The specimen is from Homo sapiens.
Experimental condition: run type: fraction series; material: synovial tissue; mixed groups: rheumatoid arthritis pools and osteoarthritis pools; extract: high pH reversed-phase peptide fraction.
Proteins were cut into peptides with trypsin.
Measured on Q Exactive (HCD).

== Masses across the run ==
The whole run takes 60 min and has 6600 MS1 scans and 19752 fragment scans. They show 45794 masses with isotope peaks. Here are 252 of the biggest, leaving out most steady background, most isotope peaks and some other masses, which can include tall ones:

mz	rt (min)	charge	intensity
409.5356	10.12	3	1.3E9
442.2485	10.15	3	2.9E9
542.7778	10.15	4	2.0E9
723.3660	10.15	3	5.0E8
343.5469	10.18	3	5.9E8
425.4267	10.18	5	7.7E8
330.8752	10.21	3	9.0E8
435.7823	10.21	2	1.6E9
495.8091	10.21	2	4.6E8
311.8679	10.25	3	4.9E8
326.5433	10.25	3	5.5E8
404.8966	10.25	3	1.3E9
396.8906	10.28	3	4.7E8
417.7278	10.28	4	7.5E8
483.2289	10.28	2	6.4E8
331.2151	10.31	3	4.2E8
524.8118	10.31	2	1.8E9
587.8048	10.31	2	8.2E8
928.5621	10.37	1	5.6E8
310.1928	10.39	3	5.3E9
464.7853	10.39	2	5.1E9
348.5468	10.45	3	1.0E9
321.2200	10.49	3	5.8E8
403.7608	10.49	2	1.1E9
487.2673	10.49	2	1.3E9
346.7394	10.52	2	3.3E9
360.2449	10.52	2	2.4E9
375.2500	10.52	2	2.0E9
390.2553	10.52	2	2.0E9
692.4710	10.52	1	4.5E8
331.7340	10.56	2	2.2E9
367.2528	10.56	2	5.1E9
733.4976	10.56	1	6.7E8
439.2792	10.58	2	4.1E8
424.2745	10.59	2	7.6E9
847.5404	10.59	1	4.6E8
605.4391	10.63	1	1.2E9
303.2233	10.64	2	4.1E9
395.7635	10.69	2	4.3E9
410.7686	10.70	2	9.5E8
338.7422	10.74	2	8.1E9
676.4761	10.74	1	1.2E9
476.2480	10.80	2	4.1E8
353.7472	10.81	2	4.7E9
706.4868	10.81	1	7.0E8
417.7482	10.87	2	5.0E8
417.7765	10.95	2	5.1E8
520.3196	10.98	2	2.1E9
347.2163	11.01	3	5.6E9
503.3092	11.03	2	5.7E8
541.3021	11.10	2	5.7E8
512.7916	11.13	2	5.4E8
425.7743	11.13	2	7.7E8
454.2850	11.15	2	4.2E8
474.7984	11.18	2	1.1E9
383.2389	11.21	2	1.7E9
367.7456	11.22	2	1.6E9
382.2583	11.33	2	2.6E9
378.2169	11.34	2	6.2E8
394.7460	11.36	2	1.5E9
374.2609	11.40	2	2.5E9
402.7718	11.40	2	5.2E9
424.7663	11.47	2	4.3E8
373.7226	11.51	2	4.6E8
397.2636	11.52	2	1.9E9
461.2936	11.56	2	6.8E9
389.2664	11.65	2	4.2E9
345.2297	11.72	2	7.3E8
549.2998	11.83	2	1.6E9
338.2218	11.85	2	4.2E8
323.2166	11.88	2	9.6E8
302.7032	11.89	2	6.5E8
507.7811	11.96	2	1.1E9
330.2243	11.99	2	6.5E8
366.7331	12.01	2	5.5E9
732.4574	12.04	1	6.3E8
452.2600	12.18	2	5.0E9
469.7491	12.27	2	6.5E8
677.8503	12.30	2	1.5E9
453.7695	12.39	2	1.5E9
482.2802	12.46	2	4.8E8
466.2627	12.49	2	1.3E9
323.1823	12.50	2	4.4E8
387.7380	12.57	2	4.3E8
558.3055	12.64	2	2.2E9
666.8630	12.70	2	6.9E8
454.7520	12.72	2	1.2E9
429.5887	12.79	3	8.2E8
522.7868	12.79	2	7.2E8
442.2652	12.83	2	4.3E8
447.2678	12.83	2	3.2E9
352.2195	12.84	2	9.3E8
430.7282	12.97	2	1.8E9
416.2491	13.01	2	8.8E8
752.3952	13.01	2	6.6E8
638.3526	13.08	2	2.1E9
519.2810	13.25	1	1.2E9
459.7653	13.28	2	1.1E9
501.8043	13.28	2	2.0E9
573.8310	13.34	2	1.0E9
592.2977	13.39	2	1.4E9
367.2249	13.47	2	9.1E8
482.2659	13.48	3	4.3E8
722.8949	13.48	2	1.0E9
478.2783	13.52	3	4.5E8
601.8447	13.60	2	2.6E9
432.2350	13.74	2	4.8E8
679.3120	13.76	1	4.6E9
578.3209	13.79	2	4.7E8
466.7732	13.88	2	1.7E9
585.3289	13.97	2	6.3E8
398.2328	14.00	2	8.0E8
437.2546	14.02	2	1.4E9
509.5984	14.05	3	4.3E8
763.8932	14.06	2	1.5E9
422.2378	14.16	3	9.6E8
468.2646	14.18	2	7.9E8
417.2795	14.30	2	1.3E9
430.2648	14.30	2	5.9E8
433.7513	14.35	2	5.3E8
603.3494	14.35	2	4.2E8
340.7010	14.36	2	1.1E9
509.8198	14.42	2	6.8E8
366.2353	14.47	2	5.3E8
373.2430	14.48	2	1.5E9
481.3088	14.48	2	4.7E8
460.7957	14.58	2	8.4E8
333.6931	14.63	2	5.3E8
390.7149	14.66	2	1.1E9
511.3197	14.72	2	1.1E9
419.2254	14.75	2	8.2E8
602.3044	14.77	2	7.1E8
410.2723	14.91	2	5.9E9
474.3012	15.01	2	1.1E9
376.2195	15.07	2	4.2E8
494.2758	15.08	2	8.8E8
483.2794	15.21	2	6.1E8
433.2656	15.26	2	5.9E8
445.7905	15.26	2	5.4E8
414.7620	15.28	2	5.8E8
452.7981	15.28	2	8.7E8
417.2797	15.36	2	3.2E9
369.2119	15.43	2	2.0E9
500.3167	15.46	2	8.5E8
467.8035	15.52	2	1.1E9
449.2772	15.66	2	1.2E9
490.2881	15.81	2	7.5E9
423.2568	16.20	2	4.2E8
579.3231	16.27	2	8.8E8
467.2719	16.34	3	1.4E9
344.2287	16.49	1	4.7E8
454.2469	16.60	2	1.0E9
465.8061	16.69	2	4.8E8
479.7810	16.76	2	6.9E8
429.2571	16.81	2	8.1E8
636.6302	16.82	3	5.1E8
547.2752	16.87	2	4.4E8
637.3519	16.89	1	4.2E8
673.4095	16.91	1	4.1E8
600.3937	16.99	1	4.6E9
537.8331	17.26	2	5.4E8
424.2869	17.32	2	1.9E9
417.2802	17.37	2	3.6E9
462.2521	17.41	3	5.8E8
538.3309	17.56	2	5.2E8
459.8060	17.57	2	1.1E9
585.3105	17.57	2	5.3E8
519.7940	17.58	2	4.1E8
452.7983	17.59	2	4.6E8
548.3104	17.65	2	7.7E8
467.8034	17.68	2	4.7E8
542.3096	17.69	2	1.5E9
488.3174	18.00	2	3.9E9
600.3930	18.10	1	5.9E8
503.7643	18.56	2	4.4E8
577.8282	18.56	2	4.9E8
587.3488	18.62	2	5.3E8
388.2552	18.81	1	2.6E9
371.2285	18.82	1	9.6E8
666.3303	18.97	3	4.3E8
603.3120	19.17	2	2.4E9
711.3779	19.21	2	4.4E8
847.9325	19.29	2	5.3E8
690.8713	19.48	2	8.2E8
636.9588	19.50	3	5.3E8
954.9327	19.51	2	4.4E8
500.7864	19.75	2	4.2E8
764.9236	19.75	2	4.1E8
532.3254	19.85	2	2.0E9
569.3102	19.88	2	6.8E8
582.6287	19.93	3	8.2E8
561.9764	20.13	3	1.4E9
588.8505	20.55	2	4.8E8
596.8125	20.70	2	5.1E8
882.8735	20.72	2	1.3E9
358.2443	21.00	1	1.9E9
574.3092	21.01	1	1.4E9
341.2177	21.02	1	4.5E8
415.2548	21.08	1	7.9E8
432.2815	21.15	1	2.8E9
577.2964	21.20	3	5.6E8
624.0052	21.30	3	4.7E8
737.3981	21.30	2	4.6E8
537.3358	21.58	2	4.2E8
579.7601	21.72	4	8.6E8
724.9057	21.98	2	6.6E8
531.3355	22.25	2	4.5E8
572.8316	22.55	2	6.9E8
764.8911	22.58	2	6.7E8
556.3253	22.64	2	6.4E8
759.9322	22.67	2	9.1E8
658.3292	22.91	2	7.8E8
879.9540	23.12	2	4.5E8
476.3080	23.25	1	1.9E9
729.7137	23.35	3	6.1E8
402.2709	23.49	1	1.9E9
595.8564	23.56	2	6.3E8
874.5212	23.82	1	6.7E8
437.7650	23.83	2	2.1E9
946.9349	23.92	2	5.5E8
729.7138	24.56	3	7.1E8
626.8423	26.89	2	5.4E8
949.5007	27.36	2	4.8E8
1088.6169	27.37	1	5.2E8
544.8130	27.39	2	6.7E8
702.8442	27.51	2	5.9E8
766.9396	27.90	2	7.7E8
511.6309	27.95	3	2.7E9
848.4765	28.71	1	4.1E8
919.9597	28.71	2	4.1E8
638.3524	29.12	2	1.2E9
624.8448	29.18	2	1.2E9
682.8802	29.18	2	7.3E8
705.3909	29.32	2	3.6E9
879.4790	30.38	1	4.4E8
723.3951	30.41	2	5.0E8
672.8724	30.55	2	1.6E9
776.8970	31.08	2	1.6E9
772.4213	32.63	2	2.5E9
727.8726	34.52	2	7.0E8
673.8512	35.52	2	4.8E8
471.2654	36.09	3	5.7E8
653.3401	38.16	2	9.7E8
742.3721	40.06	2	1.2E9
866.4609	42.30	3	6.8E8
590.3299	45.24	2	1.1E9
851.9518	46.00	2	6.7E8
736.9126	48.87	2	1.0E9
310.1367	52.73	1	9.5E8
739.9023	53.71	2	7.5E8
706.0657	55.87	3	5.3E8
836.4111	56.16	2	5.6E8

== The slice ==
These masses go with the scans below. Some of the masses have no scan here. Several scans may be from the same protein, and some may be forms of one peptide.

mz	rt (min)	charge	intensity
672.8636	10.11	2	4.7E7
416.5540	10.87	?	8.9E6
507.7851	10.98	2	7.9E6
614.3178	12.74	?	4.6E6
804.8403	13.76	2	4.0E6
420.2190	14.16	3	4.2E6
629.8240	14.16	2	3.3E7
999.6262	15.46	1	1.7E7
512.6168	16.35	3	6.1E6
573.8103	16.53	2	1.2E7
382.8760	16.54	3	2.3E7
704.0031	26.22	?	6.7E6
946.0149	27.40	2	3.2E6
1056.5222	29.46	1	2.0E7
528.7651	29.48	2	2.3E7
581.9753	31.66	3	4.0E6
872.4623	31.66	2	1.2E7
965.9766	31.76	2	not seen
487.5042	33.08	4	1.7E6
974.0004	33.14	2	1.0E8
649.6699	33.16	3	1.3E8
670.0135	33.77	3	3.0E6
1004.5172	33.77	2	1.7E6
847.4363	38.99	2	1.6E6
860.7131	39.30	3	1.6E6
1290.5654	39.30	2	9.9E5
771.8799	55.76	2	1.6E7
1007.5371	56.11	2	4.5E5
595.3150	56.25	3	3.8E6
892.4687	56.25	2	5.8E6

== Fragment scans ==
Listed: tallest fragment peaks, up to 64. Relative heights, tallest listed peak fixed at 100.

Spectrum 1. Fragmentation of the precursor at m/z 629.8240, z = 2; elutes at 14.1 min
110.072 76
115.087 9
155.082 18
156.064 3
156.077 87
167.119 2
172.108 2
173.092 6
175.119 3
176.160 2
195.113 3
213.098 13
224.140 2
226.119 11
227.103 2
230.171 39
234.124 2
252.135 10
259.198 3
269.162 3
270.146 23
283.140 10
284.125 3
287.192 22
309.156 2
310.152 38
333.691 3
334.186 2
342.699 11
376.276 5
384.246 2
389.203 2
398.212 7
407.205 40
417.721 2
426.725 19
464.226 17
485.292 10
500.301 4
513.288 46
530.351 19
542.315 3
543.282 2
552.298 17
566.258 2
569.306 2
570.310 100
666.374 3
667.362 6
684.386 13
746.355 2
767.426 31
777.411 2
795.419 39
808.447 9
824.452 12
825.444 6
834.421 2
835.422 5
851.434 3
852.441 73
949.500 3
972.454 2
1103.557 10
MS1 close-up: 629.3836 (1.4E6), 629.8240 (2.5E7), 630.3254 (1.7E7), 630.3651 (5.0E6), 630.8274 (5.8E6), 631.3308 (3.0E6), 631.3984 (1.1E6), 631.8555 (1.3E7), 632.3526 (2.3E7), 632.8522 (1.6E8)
Fragment annotation:
156.08	y1 +H
213.10	y2 +G
310.15	y3 +P
407.21	y4 +P
464.23	y5 +G
746.36	y8 +GPQ
972.45	y10 +PE
287.19	b1 +[+229.1629]-G
384.25	b2 +P
513.29	b3 +E
570.31	b4 +G
667.36	b5 +P
795.42	b6 +Q
852.44	b7 +G
949.50	b8 +P
552.30	b4-H2O
777.41	b6-H2O
835.42	b7-NH3
259.20	a1
485.29	a3
542.32	a4
767.43	a6
824.45	a7
155.08	int GP
167.12	int PP-CO
195.11	int PP
226.12	int PQ
227.10	int PE
252.14	int GPP
283.14	int GPQ
284.13	int PEG
309.16	int GPPG
566.26	int PEGPQG
110.07	imm. H
230.17	intact tag
Call: [+229.1629]-GPEGPQGPPGH
Chance of being right: 99%

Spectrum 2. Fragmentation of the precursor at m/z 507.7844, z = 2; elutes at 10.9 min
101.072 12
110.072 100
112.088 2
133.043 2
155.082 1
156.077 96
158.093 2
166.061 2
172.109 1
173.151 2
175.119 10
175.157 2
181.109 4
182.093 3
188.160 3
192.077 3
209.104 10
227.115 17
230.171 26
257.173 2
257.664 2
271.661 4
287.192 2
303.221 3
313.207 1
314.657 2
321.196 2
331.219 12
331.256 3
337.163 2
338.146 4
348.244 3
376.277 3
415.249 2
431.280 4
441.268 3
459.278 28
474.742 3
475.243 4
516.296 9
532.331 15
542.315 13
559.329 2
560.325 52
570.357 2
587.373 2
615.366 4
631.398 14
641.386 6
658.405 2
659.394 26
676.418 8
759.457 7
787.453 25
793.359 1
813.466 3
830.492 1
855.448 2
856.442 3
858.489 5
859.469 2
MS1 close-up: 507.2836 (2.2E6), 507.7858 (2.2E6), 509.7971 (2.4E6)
Fragment annotation: no assignments
Call: none found

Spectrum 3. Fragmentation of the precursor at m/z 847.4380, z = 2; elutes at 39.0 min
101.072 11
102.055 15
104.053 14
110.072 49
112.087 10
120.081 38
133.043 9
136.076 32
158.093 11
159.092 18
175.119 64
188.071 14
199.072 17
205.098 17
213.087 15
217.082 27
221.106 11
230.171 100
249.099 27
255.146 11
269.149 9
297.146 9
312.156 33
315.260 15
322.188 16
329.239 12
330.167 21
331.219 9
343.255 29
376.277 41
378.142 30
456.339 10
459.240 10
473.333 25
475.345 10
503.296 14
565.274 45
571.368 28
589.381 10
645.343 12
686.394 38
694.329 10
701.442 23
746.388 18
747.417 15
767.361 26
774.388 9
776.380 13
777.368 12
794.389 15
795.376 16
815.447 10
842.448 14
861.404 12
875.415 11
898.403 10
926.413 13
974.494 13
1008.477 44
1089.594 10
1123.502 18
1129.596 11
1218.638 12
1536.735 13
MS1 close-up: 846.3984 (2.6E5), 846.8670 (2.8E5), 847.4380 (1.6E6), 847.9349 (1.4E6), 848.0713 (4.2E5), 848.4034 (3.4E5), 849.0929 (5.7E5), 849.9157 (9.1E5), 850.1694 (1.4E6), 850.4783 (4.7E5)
Fragment annotation:
175.12	y1 +R
565.27	y4 +FQD
1008.48	y9
1123.50	y10 +N[+0.9840]
343.26	b1 +[+229.1629]-L
456.34	b2 +L
571.37	b3 +D
686.39	b4 +N[+0.9840]
1129.60	b9
158.09	y1-NH3
315.26	a1
101.07	imm. Q
112.09	imm. R-NH3
120.08	imm. F
230.17	intact tag
Call: [+229.1629]-LLDN[+0.9840]GATVDFQDR
Chance of being right: 99%

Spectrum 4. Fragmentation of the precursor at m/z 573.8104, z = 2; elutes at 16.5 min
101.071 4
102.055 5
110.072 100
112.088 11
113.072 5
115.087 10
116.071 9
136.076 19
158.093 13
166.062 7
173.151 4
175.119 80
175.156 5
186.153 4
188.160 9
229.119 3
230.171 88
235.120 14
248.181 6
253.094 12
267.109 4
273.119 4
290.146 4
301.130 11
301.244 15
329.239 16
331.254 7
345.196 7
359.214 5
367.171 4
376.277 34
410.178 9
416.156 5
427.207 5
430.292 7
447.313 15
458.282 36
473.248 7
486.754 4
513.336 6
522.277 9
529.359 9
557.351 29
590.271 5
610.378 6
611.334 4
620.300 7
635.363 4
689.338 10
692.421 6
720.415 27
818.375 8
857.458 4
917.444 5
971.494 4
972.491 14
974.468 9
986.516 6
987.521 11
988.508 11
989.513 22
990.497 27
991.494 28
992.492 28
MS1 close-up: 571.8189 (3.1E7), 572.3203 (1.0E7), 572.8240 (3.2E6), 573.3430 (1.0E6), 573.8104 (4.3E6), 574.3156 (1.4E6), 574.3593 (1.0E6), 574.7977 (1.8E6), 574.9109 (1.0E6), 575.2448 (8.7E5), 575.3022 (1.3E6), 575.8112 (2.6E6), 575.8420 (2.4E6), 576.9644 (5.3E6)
Fragment annotation:
175.12	y1 +R
290.15	y2 +D
427.21	y3 +H
590.27	y4 +Y
689.34	y5 +V
818.38	y6 +E
329.24	b1 +[+229.1629]-V
458.28	b2 +E
557.35	b3 +V
720.42	b4 +Y
486.75	b6++ +HD
158.09	y1-NH3
273.12	y2-NH3
410.18	y3-NH3
301.24	a1
430.29	a2
529.36	a3
692.42	a4
229.12	int EV
253.09	int HD
301.13	int YH
416.16	int YHD
102.06	imm. E
110.07	imm. H
112.09	imm. R-NH3
136.08	imm. Y
230.17	intact tag
Call: [+229.1629]-VEVYHDR
Chance of being right: 99%

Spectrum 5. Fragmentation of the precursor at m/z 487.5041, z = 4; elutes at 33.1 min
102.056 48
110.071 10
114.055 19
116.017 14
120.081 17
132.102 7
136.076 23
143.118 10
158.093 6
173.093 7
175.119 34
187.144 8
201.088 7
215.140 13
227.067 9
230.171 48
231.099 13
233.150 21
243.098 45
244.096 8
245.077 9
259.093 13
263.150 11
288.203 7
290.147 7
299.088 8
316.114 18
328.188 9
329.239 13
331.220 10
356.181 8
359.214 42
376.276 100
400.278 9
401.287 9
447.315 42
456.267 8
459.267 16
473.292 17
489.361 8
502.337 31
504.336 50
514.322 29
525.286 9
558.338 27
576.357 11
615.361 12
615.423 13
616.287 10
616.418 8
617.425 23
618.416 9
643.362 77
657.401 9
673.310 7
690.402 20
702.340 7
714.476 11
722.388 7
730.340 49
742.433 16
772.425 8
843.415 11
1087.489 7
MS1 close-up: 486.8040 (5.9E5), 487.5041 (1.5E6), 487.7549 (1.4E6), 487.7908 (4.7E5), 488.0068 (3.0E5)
Fragment annotation:
376.28	y1 +K[+229.1629]
447.32	y2 +A
576.36	y3 +E
690.40	y4 +N
359.21	b1 +[+229.1629]-E
456.27	b2 +P
616.29	b3 +C[+57.0215]
673.31	b4 +G
730.34	b5 +G
843.42	b6 +L
1087.49	b8 +ED
558.34	y3-H2O
331.22	a1
702.34	a5
316.11	int EDA
102.06	imm. E
230.17	intact tag
Call: [+229.1629]-EPC[+57.0215]GGLEDAVNEAK[+229.1629]
Chance of being right: 99%

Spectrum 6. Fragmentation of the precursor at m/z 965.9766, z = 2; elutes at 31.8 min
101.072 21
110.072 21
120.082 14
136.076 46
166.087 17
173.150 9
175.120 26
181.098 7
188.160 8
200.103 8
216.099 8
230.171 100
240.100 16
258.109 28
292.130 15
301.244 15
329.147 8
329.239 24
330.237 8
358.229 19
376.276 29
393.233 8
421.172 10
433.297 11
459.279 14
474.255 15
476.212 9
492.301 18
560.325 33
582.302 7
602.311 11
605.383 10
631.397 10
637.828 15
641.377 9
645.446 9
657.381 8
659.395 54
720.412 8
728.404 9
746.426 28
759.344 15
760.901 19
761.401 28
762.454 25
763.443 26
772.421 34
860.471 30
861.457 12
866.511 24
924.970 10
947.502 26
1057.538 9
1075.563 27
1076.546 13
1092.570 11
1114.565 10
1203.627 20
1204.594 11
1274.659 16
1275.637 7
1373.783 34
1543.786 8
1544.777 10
Fragment annotation:
166.09	y1 +F
358.23	b1 +[+229.1629]-Q
459.28	b2 +T
560.33	b3 +T
659.40	b4 +V
746.43	b5 +S
860.47	b6 +N
947.50	b7 +S
1075.56	b8 +Q
1203.63	b9 +Q
1274.66	b10 +A
476.21	y4-H2O
330.24	a1
631.40	a4
329.15	int QEA
421.17	int YQE
101.07	imm. Q
120.08	imm. F
136.08	imm. Y
230.17	intact tag
Call: [+229.1629]-QTTVSNSQQAYQEAF
Chance of being right: 99%

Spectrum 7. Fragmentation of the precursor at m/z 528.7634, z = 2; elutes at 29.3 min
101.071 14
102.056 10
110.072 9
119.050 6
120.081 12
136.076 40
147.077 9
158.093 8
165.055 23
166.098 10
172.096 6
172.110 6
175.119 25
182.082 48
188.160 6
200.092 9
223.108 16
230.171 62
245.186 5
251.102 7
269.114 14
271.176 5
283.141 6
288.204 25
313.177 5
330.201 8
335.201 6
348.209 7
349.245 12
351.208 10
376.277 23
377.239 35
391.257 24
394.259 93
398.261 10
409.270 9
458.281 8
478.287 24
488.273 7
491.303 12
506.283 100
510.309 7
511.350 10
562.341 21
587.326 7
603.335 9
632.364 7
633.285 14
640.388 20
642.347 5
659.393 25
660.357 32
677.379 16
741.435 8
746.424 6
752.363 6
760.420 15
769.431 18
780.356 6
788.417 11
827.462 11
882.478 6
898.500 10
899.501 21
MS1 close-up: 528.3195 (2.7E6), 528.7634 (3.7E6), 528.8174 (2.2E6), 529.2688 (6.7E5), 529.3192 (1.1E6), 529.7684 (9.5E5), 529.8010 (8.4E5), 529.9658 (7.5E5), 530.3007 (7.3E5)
Fragment annotation:
182.08	y1 +Y
269.11	y2 +S
377.24	b1 +[+229.1629]-F
506.28	b2 +E
603.34	b3 +P
660.36	b4 +G
788.42	b5 +Q
251.10	y2-H2O
488.27	b2-H2O
642.35	b4-H2O
349.25	a1
478.29	a2
632.36	a4
760.42	a5
283.14	int PGQ
101.07	imm. Q
102.06	imm. E
120.08	imm. F
136.08	imm. Y
230.17	intact tag
Call: [+229.1629]-FEPGQSY
Chance of being right: 99%

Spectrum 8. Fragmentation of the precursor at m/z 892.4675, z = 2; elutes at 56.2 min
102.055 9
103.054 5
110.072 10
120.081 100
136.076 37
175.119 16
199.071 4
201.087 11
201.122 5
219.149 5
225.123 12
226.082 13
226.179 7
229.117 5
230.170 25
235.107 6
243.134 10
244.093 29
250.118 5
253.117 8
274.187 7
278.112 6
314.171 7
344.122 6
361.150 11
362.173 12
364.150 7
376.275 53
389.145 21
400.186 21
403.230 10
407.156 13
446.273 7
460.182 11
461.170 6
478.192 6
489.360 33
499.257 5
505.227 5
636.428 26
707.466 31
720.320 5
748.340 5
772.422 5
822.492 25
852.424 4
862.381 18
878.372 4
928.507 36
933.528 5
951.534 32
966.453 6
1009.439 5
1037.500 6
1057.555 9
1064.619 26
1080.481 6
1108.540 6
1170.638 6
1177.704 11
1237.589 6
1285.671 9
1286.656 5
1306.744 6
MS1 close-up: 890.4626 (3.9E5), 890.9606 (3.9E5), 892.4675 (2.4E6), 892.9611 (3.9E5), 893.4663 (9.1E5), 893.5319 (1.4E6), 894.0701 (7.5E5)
Fragment annotation:
376.28	y1 +K[+229.1629]
489.36	y2 +L
636.43	y3 +F
707.47	y4 +A
822.49	y5 +D
951.53	y6 +E
1064.62	y7 +L
1177.70	y8 +L
1306.74	y9 +E
244.09	b2 +EN
407.16	b3 +Y
478.19	b4 +A
720.32	b6 +EL
933.53	y6-H2O
226.08	b2-H2O
389.15	b3-H2O
460.18	b4-H2O
461.17	b4-NH3
102.06	a1
201.09	int AE
225.12	int EL-H2O
235.11	int YA
243.13	int EL
250.12	int NY-CO
278.11	int NY
314.17	int AEL
364.15	int YAE
120.08	imm. F
136.08	imm. Y
230.17	intact tag
Call: ENYAELLEDAFLK[+229.1629]
Chance of being right: 99%

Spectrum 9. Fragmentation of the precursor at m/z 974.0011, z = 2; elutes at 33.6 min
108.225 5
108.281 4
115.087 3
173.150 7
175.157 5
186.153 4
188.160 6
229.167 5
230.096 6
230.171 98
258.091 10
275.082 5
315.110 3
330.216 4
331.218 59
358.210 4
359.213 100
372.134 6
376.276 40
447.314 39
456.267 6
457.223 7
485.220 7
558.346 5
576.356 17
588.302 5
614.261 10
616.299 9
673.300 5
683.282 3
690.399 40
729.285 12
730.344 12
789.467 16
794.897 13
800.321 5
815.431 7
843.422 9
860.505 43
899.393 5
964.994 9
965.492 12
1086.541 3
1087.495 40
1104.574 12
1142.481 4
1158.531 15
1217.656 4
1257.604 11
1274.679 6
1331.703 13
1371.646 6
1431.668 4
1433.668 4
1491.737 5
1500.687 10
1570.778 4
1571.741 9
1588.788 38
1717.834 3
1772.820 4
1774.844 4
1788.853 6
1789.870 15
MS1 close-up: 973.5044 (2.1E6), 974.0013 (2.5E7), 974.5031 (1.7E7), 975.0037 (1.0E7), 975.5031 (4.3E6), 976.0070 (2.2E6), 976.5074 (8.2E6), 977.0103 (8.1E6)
Same neutral mass as scan 5, in a different charge state and at about the same time. Shared peaks include scan 5's b3, b5, b6, b8, y1, y2, y3 and y4.
Fragment annotation:
376.28	y1 +K[+229.1629]
447.31	y2 +A
576.36	y3 +E
690.40	y4 +N
789.47	y5 +V
860.51	y6 +A
1104.57	y8 +ED
1217.66	y9 +L
1274.68	y10 +G
1331.70	y11 +G
1491.74	y12 +C[+57.0215]
1588.79	y13 +P
794.90	y13++
359.21	b1 +[+229.1629]-E
456.27	b2 +P
616.30	b3 +C[+57.0215]
730.34	b5 +GG
843.42	b6 +L
1087.50	b8 +ED
1158.53	b9 +A
1257.60	b10 +V
1371.65	b11 +N
1500.69	b12 +E
558.35	y3-H2O
1570.78	y13-H2O
331.22	a1
588.30	a3
815.43	a6
964.99	prec-H2O++
965.49	prec-NH3++
230.10	int PC[+57.0215]-CO
258.09	int PC[+57.0215]
275.08	int C[+57.0215]GG
315.11	int PC[+57.0215]G
372.13	int PC[+57.0215]GG
485.22	int PC[+57.0215]GGL
614.26	int PC[+57.0215]GGLE
230.17	intact tag
Call: [+229.1629]-EPC[+57.0215]GGLEDAVNEAK[+229.1629]
Chance of being right: 99%

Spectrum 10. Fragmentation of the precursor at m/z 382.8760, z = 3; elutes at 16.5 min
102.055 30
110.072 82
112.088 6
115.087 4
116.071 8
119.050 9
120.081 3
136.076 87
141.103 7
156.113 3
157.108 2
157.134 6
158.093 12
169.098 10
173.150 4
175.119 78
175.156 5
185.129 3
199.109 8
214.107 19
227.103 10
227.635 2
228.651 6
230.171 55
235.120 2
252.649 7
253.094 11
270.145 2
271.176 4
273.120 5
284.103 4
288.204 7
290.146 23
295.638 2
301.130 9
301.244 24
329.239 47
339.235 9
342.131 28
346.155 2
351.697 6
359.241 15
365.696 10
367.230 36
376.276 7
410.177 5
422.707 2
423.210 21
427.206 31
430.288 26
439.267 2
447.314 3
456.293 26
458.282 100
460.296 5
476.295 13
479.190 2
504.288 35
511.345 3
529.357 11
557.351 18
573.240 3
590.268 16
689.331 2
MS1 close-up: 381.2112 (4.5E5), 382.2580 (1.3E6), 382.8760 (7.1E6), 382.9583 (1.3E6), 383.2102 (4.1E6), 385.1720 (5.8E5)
The same neutral mass as scan 4, at another charge and at about the same time. The peaks in common include that scan's b1, b2, b3, y1, y2, y3 and y4.
Fragment annotation:
175.12	y1 +R
290.15	y2 +D
427.21	y3 +H
214.11	y3++
590.27	y4 +Y
295.64	y4++
329.24	b1 +[+229.1629]-V
458.28	b2 +E
557.35	b3 +V
157.11	y1-H2O
158.09	y1-NH3
273.12	y2-NH3
410.18	y3-NH3
573.24	y4-NH3
301.24	a1
430.29	a2
529.36	a3
253.09	int HD
301.13	int YH
102.06	imm. E
110.07	imm. H
112.09	imm. R-NH3
136.08	imm. Y
230.17	intact tag
Call: [+229.1629]-VEVYHDR
Chance of being right: 99%

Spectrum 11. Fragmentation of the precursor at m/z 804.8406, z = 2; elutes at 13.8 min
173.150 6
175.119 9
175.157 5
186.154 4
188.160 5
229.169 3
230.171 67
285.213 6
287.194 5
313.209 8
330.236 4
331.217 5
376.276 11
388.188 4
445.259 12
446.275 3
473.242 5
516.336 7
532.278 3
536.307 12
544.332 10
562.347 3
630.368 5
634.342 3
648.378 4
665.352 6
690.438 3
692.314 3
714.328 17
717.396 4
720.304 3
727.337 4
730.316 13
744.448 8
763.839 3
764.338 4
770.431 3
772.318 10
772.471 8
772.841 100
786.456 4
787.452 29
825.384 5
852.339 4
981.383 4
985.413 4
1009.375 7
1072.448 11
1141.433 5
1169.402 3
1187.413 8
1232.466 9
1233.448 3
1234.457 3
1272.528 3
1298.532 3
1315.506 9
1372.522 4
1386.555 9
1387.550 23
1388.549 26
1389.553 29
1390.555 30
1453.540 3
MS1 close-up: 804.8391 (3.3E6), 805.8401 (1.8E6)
Fragment annotation:
376.28	y1 +K[+229.1629]
536.31	y2 +C[+57.0215]
665.35	y3 +E
825.38	y4 +C[+57.0215]
985.41	y5 +C[+57.0215]
1072.45	y6 +S
1232.47	y7 +C[+57.0215]
473.24	b2-CH4SO
720.30	b4-CH4SO
1009.38	b6-CH4SO
1169.40	b7-CH4SO
772.84	prec-CH4SO++
230.17	intact tag
Call: [+229.1629]-M[+15.9949]C[+57.0215]SC[+57.0215]C[+57.0215]EC[+57.0215]K[+229.1629]
Chance of being right: 90%

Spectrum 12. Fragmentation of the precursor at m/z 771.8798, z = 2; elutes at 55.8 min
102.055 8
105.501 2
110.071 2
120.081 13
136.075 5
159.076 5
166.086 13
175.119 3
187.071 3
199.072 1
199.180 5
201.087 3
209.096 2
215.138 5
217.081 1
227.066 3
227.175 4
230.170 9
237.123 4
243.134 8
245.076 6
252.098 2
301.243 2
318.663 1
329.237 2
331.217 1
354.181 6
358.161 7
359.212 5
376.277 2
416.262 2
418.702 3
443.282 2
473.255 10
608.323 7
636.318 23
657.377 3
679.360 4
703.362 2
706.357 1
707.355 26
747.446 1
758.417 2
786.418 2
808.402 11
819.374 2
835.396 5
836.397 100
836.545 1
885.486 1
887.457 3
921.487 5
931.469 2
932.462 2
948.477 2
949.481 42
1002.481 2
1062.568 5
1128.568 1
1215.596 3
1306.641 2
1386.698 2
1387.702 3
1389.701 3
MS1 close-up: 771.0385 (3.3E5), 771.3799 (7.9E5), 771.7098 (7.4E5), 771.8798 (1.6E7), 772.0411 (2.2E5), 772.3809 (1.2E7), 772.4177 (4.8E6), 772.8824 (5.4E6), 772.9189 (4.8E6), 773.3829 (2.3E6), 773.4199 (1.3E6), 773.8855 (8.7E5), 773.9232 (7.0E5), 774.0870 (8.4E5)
Fragment annotation:
166.09	y1 +F
237.12	y2 +A
359.21	b1 +[+229.1629]-E
473.26	b2 +N
636.32	b3 +Y
707.36	b4 +A
836.40	b5 +E
949.48	b6 +L
1062.57	b7 +L
1306.64	b9 +ED
819.37	b5-NH3
931.47	b6-H2O
932.46	b6-NH3
331.22	a1
608.32	a3
679.36	a4
808.40	a5
921.49	a6
159.08	int DA-CO
187.07	int DA
199.18	int LL-CO
201.09	int AE
215.14	int EL-CO
217.08	int ED-CO
227.07	int ED-H2O
227.18	int LL
243.13	int EL
245.08	int ED
358.16	int LED
102.06	imm. E
120.08	imm. F
136.08	imm. Y
230.17	intact tag
Call: [+229.1629]-ENYAELLEDAF
Chance of being right: 99%

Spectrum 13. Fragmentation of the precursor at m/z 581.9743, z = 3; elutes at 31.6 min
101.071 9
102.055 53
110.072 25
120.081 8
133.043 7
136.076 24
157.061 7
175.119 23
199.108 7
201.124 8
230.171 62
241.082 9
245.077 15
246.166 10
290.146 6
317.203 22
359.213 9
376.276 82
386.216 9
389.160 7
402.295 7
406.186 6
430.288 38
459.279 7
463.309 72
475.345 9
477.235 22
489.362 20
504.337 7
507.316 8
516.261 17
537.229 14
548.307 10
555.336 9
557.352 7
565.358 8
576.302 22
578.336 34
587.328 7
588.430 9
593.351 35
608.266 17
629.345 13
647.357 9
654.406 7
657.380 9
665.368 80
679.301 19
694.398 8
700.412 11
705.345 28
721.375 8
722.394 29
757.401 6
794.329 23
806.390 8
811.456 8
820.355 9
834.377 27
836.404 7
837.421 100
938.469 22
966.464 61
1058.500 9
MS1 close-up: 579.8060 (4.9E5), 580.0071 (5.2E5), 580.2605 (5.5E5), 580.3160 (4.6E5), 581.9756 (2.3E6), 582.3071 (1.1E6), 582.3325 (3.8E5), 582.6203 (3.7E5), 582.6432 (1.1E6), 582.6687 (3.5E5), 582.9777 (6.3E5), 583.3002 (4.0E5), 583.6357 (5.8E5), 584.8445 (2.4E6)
Fragment annotation:
376.28	y1 +K[+229.1629]
463.31	y2 +S
578.34	y3 +D
665.37	y4 +S
317.20	b1 +[+229.1629]-S
430.29	b2 +L
593.35	b3 +Y
722.39	b4 +E
837.42	b5 +D
966.46	b6 +E
647.36	y4-H2O
402.30	a2
565.36	a3
694.40	a4
938.47	a6
576.30	prec-NH3+++
201.12	int IS
245.08	int ED
102.06	imm. E
136.08	imm. Y
230.17	intact tag
Call: [+229.1629]-SLYEDEISDSK[+229.1629]
Chance of being right: 99%

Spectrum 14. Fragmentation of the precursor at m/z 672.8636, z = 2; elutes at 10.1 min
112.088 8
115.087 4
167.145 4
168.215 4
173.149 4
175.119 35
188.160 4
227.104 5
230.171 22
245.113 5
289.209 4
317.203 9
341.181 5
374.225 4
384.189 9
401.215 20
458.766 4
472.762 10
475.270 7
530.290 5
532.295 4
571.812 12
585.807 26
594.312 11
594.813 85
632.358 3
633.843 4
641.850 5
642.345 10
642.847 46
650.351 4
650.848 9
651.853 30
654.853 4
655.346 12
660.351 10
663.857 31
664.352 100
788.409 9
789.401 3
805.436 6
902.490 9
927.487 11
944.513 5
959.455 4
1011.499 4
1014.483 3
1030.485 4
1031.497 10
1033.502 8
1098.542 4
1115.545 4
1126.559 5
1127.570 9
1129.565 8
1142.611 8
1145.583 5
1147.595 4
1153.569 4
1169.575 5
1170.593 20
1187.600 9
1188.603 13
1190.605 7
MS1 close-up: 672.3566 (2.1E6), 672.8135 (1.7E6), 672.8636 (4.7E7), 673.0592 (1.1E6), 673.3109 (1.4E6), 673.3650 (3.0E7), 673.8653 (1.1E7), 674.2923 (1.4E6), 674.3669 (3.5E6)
Fragment annotation:
175.12	y1 +R
401.22	y3 +PE
317.20	b1 +[+229.1629]-S
374.23	b2 +G
475.27	b3 +T
532.30	b4 +G
660.35	b5 +Q
788.41	b6 +Q
944.51	b7 +R
472.76	b7++
585.81	b9++ +PE
384.19	y3-NH3
1011.50	y9-NH3
642.35	b5-H2O
927.49	b7-NH3
289.21	a1
632.36	a5
663.86	prec-H2O++
664.35	prec-NH3++
227.10	int PE
112.09	imm. R-NH3
230.17	intact tag
Call: [+229.1629]-SGTGQQRPER
Chance of being right: 99%

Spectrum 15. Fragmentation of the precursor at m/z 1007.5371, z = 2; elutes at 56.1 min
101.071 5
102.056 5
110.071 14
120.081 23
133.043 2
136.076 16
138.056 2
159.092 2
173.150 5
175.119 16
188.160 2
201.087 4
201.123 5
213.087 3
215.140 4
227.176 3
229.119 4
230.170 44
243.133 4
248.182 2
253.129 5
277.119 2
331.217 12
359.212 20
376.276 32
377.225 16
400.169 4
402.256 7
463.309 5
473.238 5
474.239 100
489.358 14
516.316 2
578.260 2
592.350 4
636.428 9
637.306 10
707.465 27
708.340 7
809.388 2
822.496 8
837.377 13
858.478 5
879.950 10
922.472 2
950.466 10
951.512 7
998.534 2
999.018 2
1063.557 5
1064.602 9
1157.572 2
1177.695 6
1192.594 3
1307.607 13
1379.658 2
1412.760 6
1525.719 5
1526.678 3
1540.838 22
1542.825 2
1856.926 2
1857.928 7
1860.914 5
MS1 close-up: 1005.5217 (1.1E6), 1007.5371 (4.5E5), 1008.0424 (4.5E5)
Relative to scan 8, this peptide measures about 230.14 Da heavier. The peaks in common include that scan's y1, y2, y3, y4, y5, y7 and y8. Moved by the same mass: scan 8's b2 to 474.24, b3 to 637.31, b4 to 708.34, b6 to 950.47.
Fragment annotation:
376.28	y1 +K[+229.1629]
489.36	y2 +L
636.43	y3 +F
707.47	y4 +A
822.50	y5 +D
1064.60	y7 +LE
1177.70	y8 +L
1540.84	y11 +YAE
359.21	b1 +[+229.1629]-E
474.24	b2 +N[+0.9840]
637.31	b3 +Y
708.34	b4 +A
837.38	b5 +E
950.47	b6 +L
1063.56	b7 +L
1192.59	b8 +E
1307.61	b9 +D
1525.72	b11 +AF
331.22	a1
809.39	a5
922.47	a6
998.53	prec-H2O++
999.02	prec-NH3++
201.09	int AE
215.14	int EL-CO
227.18	int LL
243.13	int EL
102.06	imm. E
120.08	imm. F
136.08	imm. Y
230.17	intact tag
Call: [+229.1629]-EN[+0.9840]YAELLEDAFLK[+229.1629]
Chance of being right: 90%

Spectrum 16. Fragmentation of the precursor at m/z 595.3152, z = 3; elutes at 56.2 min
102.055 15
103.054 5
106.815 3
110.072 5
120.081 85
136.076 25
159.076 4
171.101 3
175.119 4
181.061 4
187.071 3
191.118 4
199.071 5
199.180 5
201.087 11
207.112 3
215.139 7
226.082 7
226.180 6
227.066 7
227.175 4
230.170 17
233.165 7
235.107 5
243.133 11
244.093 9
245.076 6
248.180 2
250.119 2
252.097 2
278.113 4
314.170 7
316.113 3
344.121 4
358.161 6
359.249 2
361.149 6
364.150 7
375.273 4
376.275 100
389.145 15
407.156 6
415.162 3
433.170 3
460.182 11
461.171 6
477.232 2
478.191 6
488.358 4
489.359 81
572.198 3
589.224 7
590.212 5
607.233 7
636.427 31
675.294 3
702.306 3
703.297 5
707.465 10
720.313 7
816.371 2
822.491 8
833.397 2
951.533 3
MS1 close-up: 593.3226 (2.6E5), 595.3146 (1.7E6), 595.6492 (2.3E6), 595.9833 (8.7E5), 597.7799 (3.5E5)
The same neutral mass as scan 8, at another charge and at about the same time. Recurring here: that scan's b4, b6, y1, y2, y3, y4, y5 and y6.
Fragment annotation:
376.28	y1 +K[+229.1629]
489.36	y2 +L
636.43	y3 +F
707.47	y4 +A
822.49	y5 +D
951.53	y6 +E
244.09	b2 +EN
407.16	b3 +Y
478.19	b4 +A
607.23	b5 +E
720.31	b6 +L
833.40	b7 +L
359.25	y1-NH3
226.08	b2-H2O
227.07	b2-NH3
389.15	b3-H2O
460.18	b4-H2O
589.22	b5-H2O
590.21	b5-NH3
702.31	b6-H2O
703.30	b6-NH3
816.37	b7-NH3
102.06	a1
159.08	int DA-CO
187.07	int DA
199.18	int LL-CO
201.09	int AE
207.11	int YA-CO
215.14	int EL-CO
227.18	int LL
235.11	int YA
243.13	int EL
245.08	int ED
250.12	int NY-CO
278.11	int NY
314.17	int AEL
316.11	int EDA
358.16	int LED
364.15	int YAE
477.23	int YAEL
120.08	imm. F
136.08	imm. Y
230.17	intact tag
Call: ENYAELLEDAFLK[+229.1629]
Chance of being right: 99%

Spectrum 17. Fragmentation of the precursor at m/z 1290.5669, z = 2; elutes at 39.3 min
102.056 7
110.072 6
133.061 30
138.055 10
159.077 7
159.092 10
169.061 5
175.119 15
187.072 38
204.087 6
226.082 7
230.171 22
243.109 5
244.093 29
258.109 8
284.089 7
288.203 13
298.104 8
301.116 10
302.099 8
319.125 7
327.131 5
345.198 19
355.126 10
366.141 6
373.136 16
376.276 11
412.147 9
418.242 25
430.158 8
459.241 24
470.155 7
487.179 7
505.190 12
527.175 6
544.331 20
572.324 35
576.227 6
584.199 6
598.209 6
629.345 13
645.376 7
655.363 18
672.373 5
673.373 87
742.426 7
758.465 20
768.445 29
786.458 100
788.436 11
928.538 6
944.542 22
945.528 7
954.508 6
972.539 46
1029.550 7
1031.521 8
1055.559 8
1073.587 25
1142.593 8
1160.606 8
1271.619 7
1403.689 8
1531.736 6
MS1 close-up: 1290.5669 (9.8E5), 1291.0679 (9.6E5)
Fragment annotation:
133.06	y1 +N
319.13	y3 +GE
505.19	y5 +GE
576.23	y6 +A
345.20	b1 +[+229.1629]-D
459.24	b2 +N
572.32	b3 +L
673.37	b4 +T
786.46	b5 +L
972.54	b6 +W
1073.59	b7 +T
1160.61	b8 +S
244.09	y2-H2O
301.12	y3-H2O
302.10	y3-NH3
430.16	y4-H2O
487.18	y5-H2O
655.36	b4-H2O
768.45	b5-H2O
544.33	a3
645.38	a4
758.47	a5
944.54	a6
159.08	int EG-CO
169.06	int EG-H2O
187.07	int EG
243.11	int NQ
258.11	int AGE
373.14	int EGDA
102.06	imm. E
159.09	imm. W
230.17	intact tag
Call: [+229.1629]-DNLTLWTSENQGDEGDAGEGEN
Chance of being right: 99%

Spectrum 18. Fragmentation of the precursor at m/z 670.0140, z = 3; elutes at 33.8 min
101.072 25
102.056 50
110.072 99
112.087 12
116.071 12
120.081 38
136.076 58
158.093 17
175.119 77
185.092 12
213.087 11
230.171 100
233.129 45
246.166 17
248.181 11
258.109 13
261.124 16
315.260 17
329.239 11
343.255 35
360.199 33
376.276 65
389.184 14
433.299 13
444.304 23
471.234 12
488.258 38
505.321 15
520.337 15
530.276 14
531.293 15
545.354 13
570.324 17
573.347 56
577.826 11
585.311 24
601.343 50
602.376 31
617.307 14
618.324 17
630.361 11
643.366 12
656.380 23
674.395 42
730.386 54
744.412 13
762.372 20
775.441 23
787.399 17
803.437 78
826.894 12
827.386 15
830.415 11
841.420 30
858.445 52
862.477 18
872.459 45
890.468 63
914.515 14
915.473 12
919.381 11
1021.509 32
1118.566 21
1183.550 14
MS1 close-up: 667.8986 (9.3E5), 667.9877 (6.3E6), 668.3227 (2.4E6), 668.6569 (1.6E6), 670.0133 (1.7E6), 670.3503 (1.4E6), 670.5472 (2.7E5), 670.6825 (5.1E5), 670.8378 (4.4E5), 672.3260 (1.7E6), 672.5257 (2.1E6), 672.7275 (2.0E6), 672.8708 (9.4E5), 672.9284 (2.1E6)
Fragment annotation:
175.12	y1 +R
360.20	y3 +GQ
488.26	y4 +Q
601.34	y5 +L
730.39	y6 +E
858.45	y7 +Q
1021.51	y8 +Y
1118.57	y9 +P
343.26	b1 +[+229.1629]-I
444.30	b2 +T
573.35	b3 +E
674.40	b4 +T
803.44	b5 +E
890.47	b6 +S
158.09	y1-NH3
471.23	y4-NH3
841.42	y7-NH3
656.38	b4-H2O
872.46	b6-H2O
315.26	a1
545.35	a3
775.44	a5
862.48	a6
185.09	int SP
233.13	int PY-CO
258.11	int QE
261.12	int PY
389.18	int PYQ
101.07	imm. Q
102.06	imm. E
112.09	imm. R-NH3
136.08	imm. Y
230.17	intact tag
Call: [+229.1629]-ITETESPYQELQGQR
Chance of being right: 99%

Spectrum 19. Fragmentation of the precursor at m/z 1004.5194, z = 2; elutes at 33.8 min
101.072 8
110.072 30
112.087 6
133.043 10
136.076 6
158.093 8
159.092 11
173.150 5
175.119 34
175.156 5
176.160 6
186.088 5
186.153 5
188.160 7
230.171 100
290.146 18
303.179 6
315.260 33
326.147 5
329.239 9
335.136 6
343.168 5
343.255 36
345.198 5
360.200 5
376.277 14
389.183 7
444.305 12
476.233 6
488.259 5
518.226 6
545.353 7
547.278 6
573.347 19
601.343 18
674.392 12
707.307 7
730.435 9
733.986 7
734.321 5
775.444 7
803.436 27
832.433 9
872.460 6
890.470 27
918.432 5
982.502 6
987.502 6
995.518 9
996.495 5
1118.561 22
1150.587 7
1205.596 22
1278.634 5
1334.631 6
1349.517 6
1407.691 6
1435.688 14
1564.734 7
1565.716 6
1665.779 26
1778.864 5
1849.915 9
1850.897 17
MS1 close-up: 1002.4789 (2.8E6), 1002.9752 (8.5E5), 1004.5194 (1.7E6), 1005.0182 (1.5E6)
The same neutral mass as scan 18, at another charge and at about the same time. Shared peaks include that scan's b4, b5, b6, y1, y3, y4, y5 and y9.
Fragment annotation:
175.12	y1 +R
303.18	y2 +Q
360.20	y3 +G
488.26	y4 +Q
601.34	y5 +L
1118.56	y9
1205.60	y10 +S
1334.63	y11 +E
1435.69	y12 +T
1564.73	y13 +E
1665.78	y14 +T
343.26	b1 +[+229.1629]-I
444.31	b2 +T
573.35	b3 +E
674.39	b4 +T
803.44	b5 +E
890.47	b6 +S
1150.59	b8 +PY
1278.63	b9 +Q
1407.69	b10 +E
158.09	y1-NH3
872.46	b6-H2O
315.26	a1
545.35	a3
775.44	a5
995.52	prec-H2O++
186.09	int QG
389.18	int PYQ
518.23	int PYQE
101.07	imm. Q
112.09	imm. R-NH3
136.08	imm. Y
230.17	intact tag
Call: [+229.1629]-ITETESPYQELQGQR
Chance of being right: 99%

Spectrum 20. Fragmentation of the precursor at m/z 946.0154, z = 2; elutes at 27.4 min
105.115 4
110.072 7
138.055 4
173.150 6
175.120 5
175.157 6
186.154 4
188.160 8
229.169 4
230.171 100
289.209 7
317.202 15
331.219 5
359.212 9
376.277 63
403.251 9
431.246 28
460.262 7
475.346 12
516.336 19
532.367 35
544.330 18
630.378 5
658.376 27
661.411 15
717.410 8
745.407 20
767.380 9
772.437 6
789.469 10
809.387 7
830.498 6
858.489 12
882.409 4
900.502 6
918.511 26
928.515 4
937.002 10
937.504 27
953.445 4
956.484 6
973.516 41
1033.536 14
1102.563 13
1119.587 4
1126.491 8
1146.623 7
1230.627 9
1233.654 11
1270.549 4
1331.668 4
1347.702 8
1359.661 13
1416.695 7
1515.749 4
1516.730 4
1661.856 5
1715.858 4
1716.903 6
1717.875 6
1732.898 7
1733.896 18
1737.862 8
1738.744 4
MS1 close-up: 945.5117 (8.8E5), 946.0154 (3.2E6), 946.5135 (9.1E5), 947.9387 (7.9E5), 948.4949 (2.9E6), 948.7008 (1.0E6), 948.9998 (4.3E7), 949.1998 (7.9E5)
Fragment annotation:
376.28	y1 +K[+229.1629]
475.35	y2 +V
532.37	y3 +G
661.41	y4 +E
789.47	y5 +Q
918.51	y6 +E
1033.54	y7 +D
1146.62	y8 +L
1233.65	y9 +S
1347.70	y10 +N
317.20	b1 +[+229.1629]-S
431.25	b2 +N
544.33	b3 +L
658.38	b4 +N
745.41	b5 +S
858.49	b6 +L
973.52	b7 +D
1102.56	b8 +E
1230.63	b9 +Q
1359.66	b10 +E
1416.70	b11 +G
1515.75	b12 +V
772.44	y5-NH3
900.50	y6-H2O
956.48	b7-NH3
289.21	a1
403.25	a2
516.34	a3
630.38	a4
717.41	a5
830.50	a6
1331.67	a10
937.00	prec-H2O++
937.50	prec-NH3++
230.17	intact tag
Call: [+229.1629]-SNLNSLDEQEGVK[+229.1629]
Chance of being right: 99%

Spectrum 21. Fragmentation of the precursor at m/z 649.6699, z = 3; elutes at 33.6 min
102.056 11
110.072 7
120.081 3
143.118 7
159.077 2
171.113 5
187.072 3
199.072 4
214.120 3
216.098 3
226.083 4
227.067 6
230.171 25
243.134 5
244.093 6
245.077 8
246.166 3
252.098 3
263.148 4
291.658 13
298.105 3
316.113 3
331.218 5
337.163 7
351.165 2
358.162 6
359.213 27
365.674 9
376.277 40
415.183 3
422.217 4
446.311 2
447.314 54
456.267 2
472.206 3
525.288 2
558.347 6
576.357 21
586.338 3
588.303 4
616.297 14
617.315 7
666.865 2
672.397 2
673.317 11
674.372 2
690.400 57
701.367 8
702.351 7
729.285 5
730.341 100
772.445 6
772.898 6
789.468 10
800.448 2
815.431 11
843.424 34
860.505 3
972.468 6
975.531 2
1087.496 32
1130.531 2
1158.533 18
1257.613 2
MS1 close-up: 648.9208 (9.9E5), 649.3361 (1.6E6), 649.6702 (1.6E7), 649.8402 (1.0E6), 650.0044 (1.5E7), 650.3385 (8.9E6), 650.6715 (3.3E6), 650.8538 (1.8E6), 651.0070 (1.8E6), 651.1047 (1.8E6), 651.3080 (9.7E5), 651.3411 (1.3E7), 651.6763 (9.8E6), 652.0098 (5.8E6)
Same neutral mass as scan 9, at another charge and at about the same time. Recurring here: that scan's b8, b9, y1, y2, y3, y4, y5 and y6.
Fragment annotation:
376.28	y1 +K[+229.1629]
447.31	y2 +A
576.36	y3 +E
690.40	y4 +N
789.47	y5 +V
860.51	y6 +A
975.53	y7 +D
359.21	b1 +[+229.1629]-E
456.27	b2 +P
616.30	b3 +C[+57.0215]
673.32	b4 +G
730.34	b5 +G
843.42	b6 +L
972.47	b7 +E
1087.50	b8 +D
1158.53	b9 +A
558.35	y3-H2O
772.45	y5-NH3
331.22	a1
588.30	a3
702.35	a5
815.43	a6
1130.53	a9
143.12	int GL-CO
159.08	int DA-CO
171.11	int GL
187.07	int DA
214.12	int VN
216.10	int NE-CO
226.08	int NE-H2O
227.07	int ED-H2O
243.13	int LE
244.09	int NE
245.08	int ED
298.11	int EDA-H2O
316.11	int EDA
358.16	int LED
415.18	int GLED
102.06	imm. E
230.17	intact tag
Call: [+229.1629]-EPC[+57.0215]GGLEDAVNEAK[+229.1629]
Chance of being right: 99%

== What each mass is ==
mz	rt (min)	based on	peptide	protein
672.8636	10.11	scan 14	[+229.1629]-SGTGQQRPER	COL6A1
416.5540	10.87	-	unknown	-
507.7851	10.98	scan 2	unknown	-
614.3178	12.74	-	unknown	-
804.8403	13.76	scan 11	[+229.1629]-M[+15.9949]C[+57.0215]SC[+57.0215]C[+57.0215]EC[+57.0215]K[+229.1629]	COL6A1
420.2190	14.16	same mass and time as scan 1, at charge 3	[+229.1629]-GPEGPQGPPGH	COL6A1
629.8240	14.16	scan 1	[+229.1629]-GPEGPQGPPGH	COL6A1
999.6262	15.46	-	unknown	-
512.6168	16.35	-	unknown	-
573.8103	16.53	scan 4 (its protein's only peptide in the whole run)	[+229.1629]-VEVYHDR	SCARA5 (rests on one peptide)
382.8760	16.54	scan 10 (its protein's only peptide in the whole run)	[+229.1629]-VEVYHDR	SCARA5 (rests on one peptide)
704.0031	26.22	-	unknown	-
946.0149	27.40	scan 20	[+229.1629]-SNLNSLDEQEGVK[+229.1629]	GGCT
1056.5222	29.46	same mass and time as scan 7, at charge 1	[+229.1629]-FEPGQSY	COL6A1
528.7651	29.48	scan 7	[+229.1629]-FEPGQSY	COL6A1
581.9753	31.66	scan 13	[+229.1629]-SLYEDEISDSK[+229.1629]	VPS35
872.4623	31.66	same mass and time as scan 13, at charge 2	[+229.1629]-SLYEDEISDSK[+229.1629]	VPS35
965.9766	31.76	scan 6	[+229.1629]-QTTVSNSQQAYQEAF	YWHAB
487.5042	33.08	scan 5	[+229.1629]-EPC[+57.0215]GGLEDAVNEAK[+229.1629]	COL6A1
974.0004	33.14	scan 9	[+229.1629]-EPC[+57.0215]GGLEDAVNEAK[+229.1629]	COL6A1
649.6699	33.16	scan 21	[+229.1629]-EPC[+57.0215]GGLEDAVNEAK[+229.1629]	COL6A1
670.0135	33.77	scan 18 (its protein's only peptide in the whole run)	[+229.1629]-ITETESPYQELQGQR	TYROBP (rests on one peptide)
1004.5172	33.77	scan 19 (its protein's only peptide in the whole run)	[+229.1629]-ITETESPYQELQGQR	TYROBP (rests on one peptide)
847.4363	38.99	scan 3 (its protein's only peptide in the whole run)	[+229.1629]-LLDN[+0.9840]GATVDFQDR	ANKRD2 (rests on one peptide)
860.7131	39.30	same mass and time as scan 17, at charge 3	[+229.1629]-DNLTLWTSENQGDEGDAGEGEN	YWHAB
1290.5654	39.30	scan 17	[+229.1629]-DNLTLWTSENQGDEGDAGEGEN	YWHAB
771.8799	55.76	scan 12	[+229.1629]-ENYAELLEDAF	COL6A1
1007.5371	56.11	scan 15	[+229.1629]-EN[+0.9840]YAELLEDAFLK[+229.1629]	COL6A1
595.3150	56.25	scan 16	ENYAELLEDAFLK[+229.1629]	COL6A1
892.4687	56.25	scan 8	ENYAELLEDAFLK[+229.1629]	COL6A1

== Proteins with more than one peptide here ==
- Scans 1, 5, 7, 8, 9, 11, 12, 14, 15, 16 and 21: 7 peptides of Collagen alpha-1(VI) chain (COL6A1, P12109). These scans cover residues 167-180, 575-585, 603-610, 653-659, 791-803 and 879-888 of its 1028 residues.
- Scans 6 and 17: 2 peptides of 14-3-3 protein beta/alpha (YWHAB, P31946). These scans cover residues 141-155 and 225-246 of its 246 residues.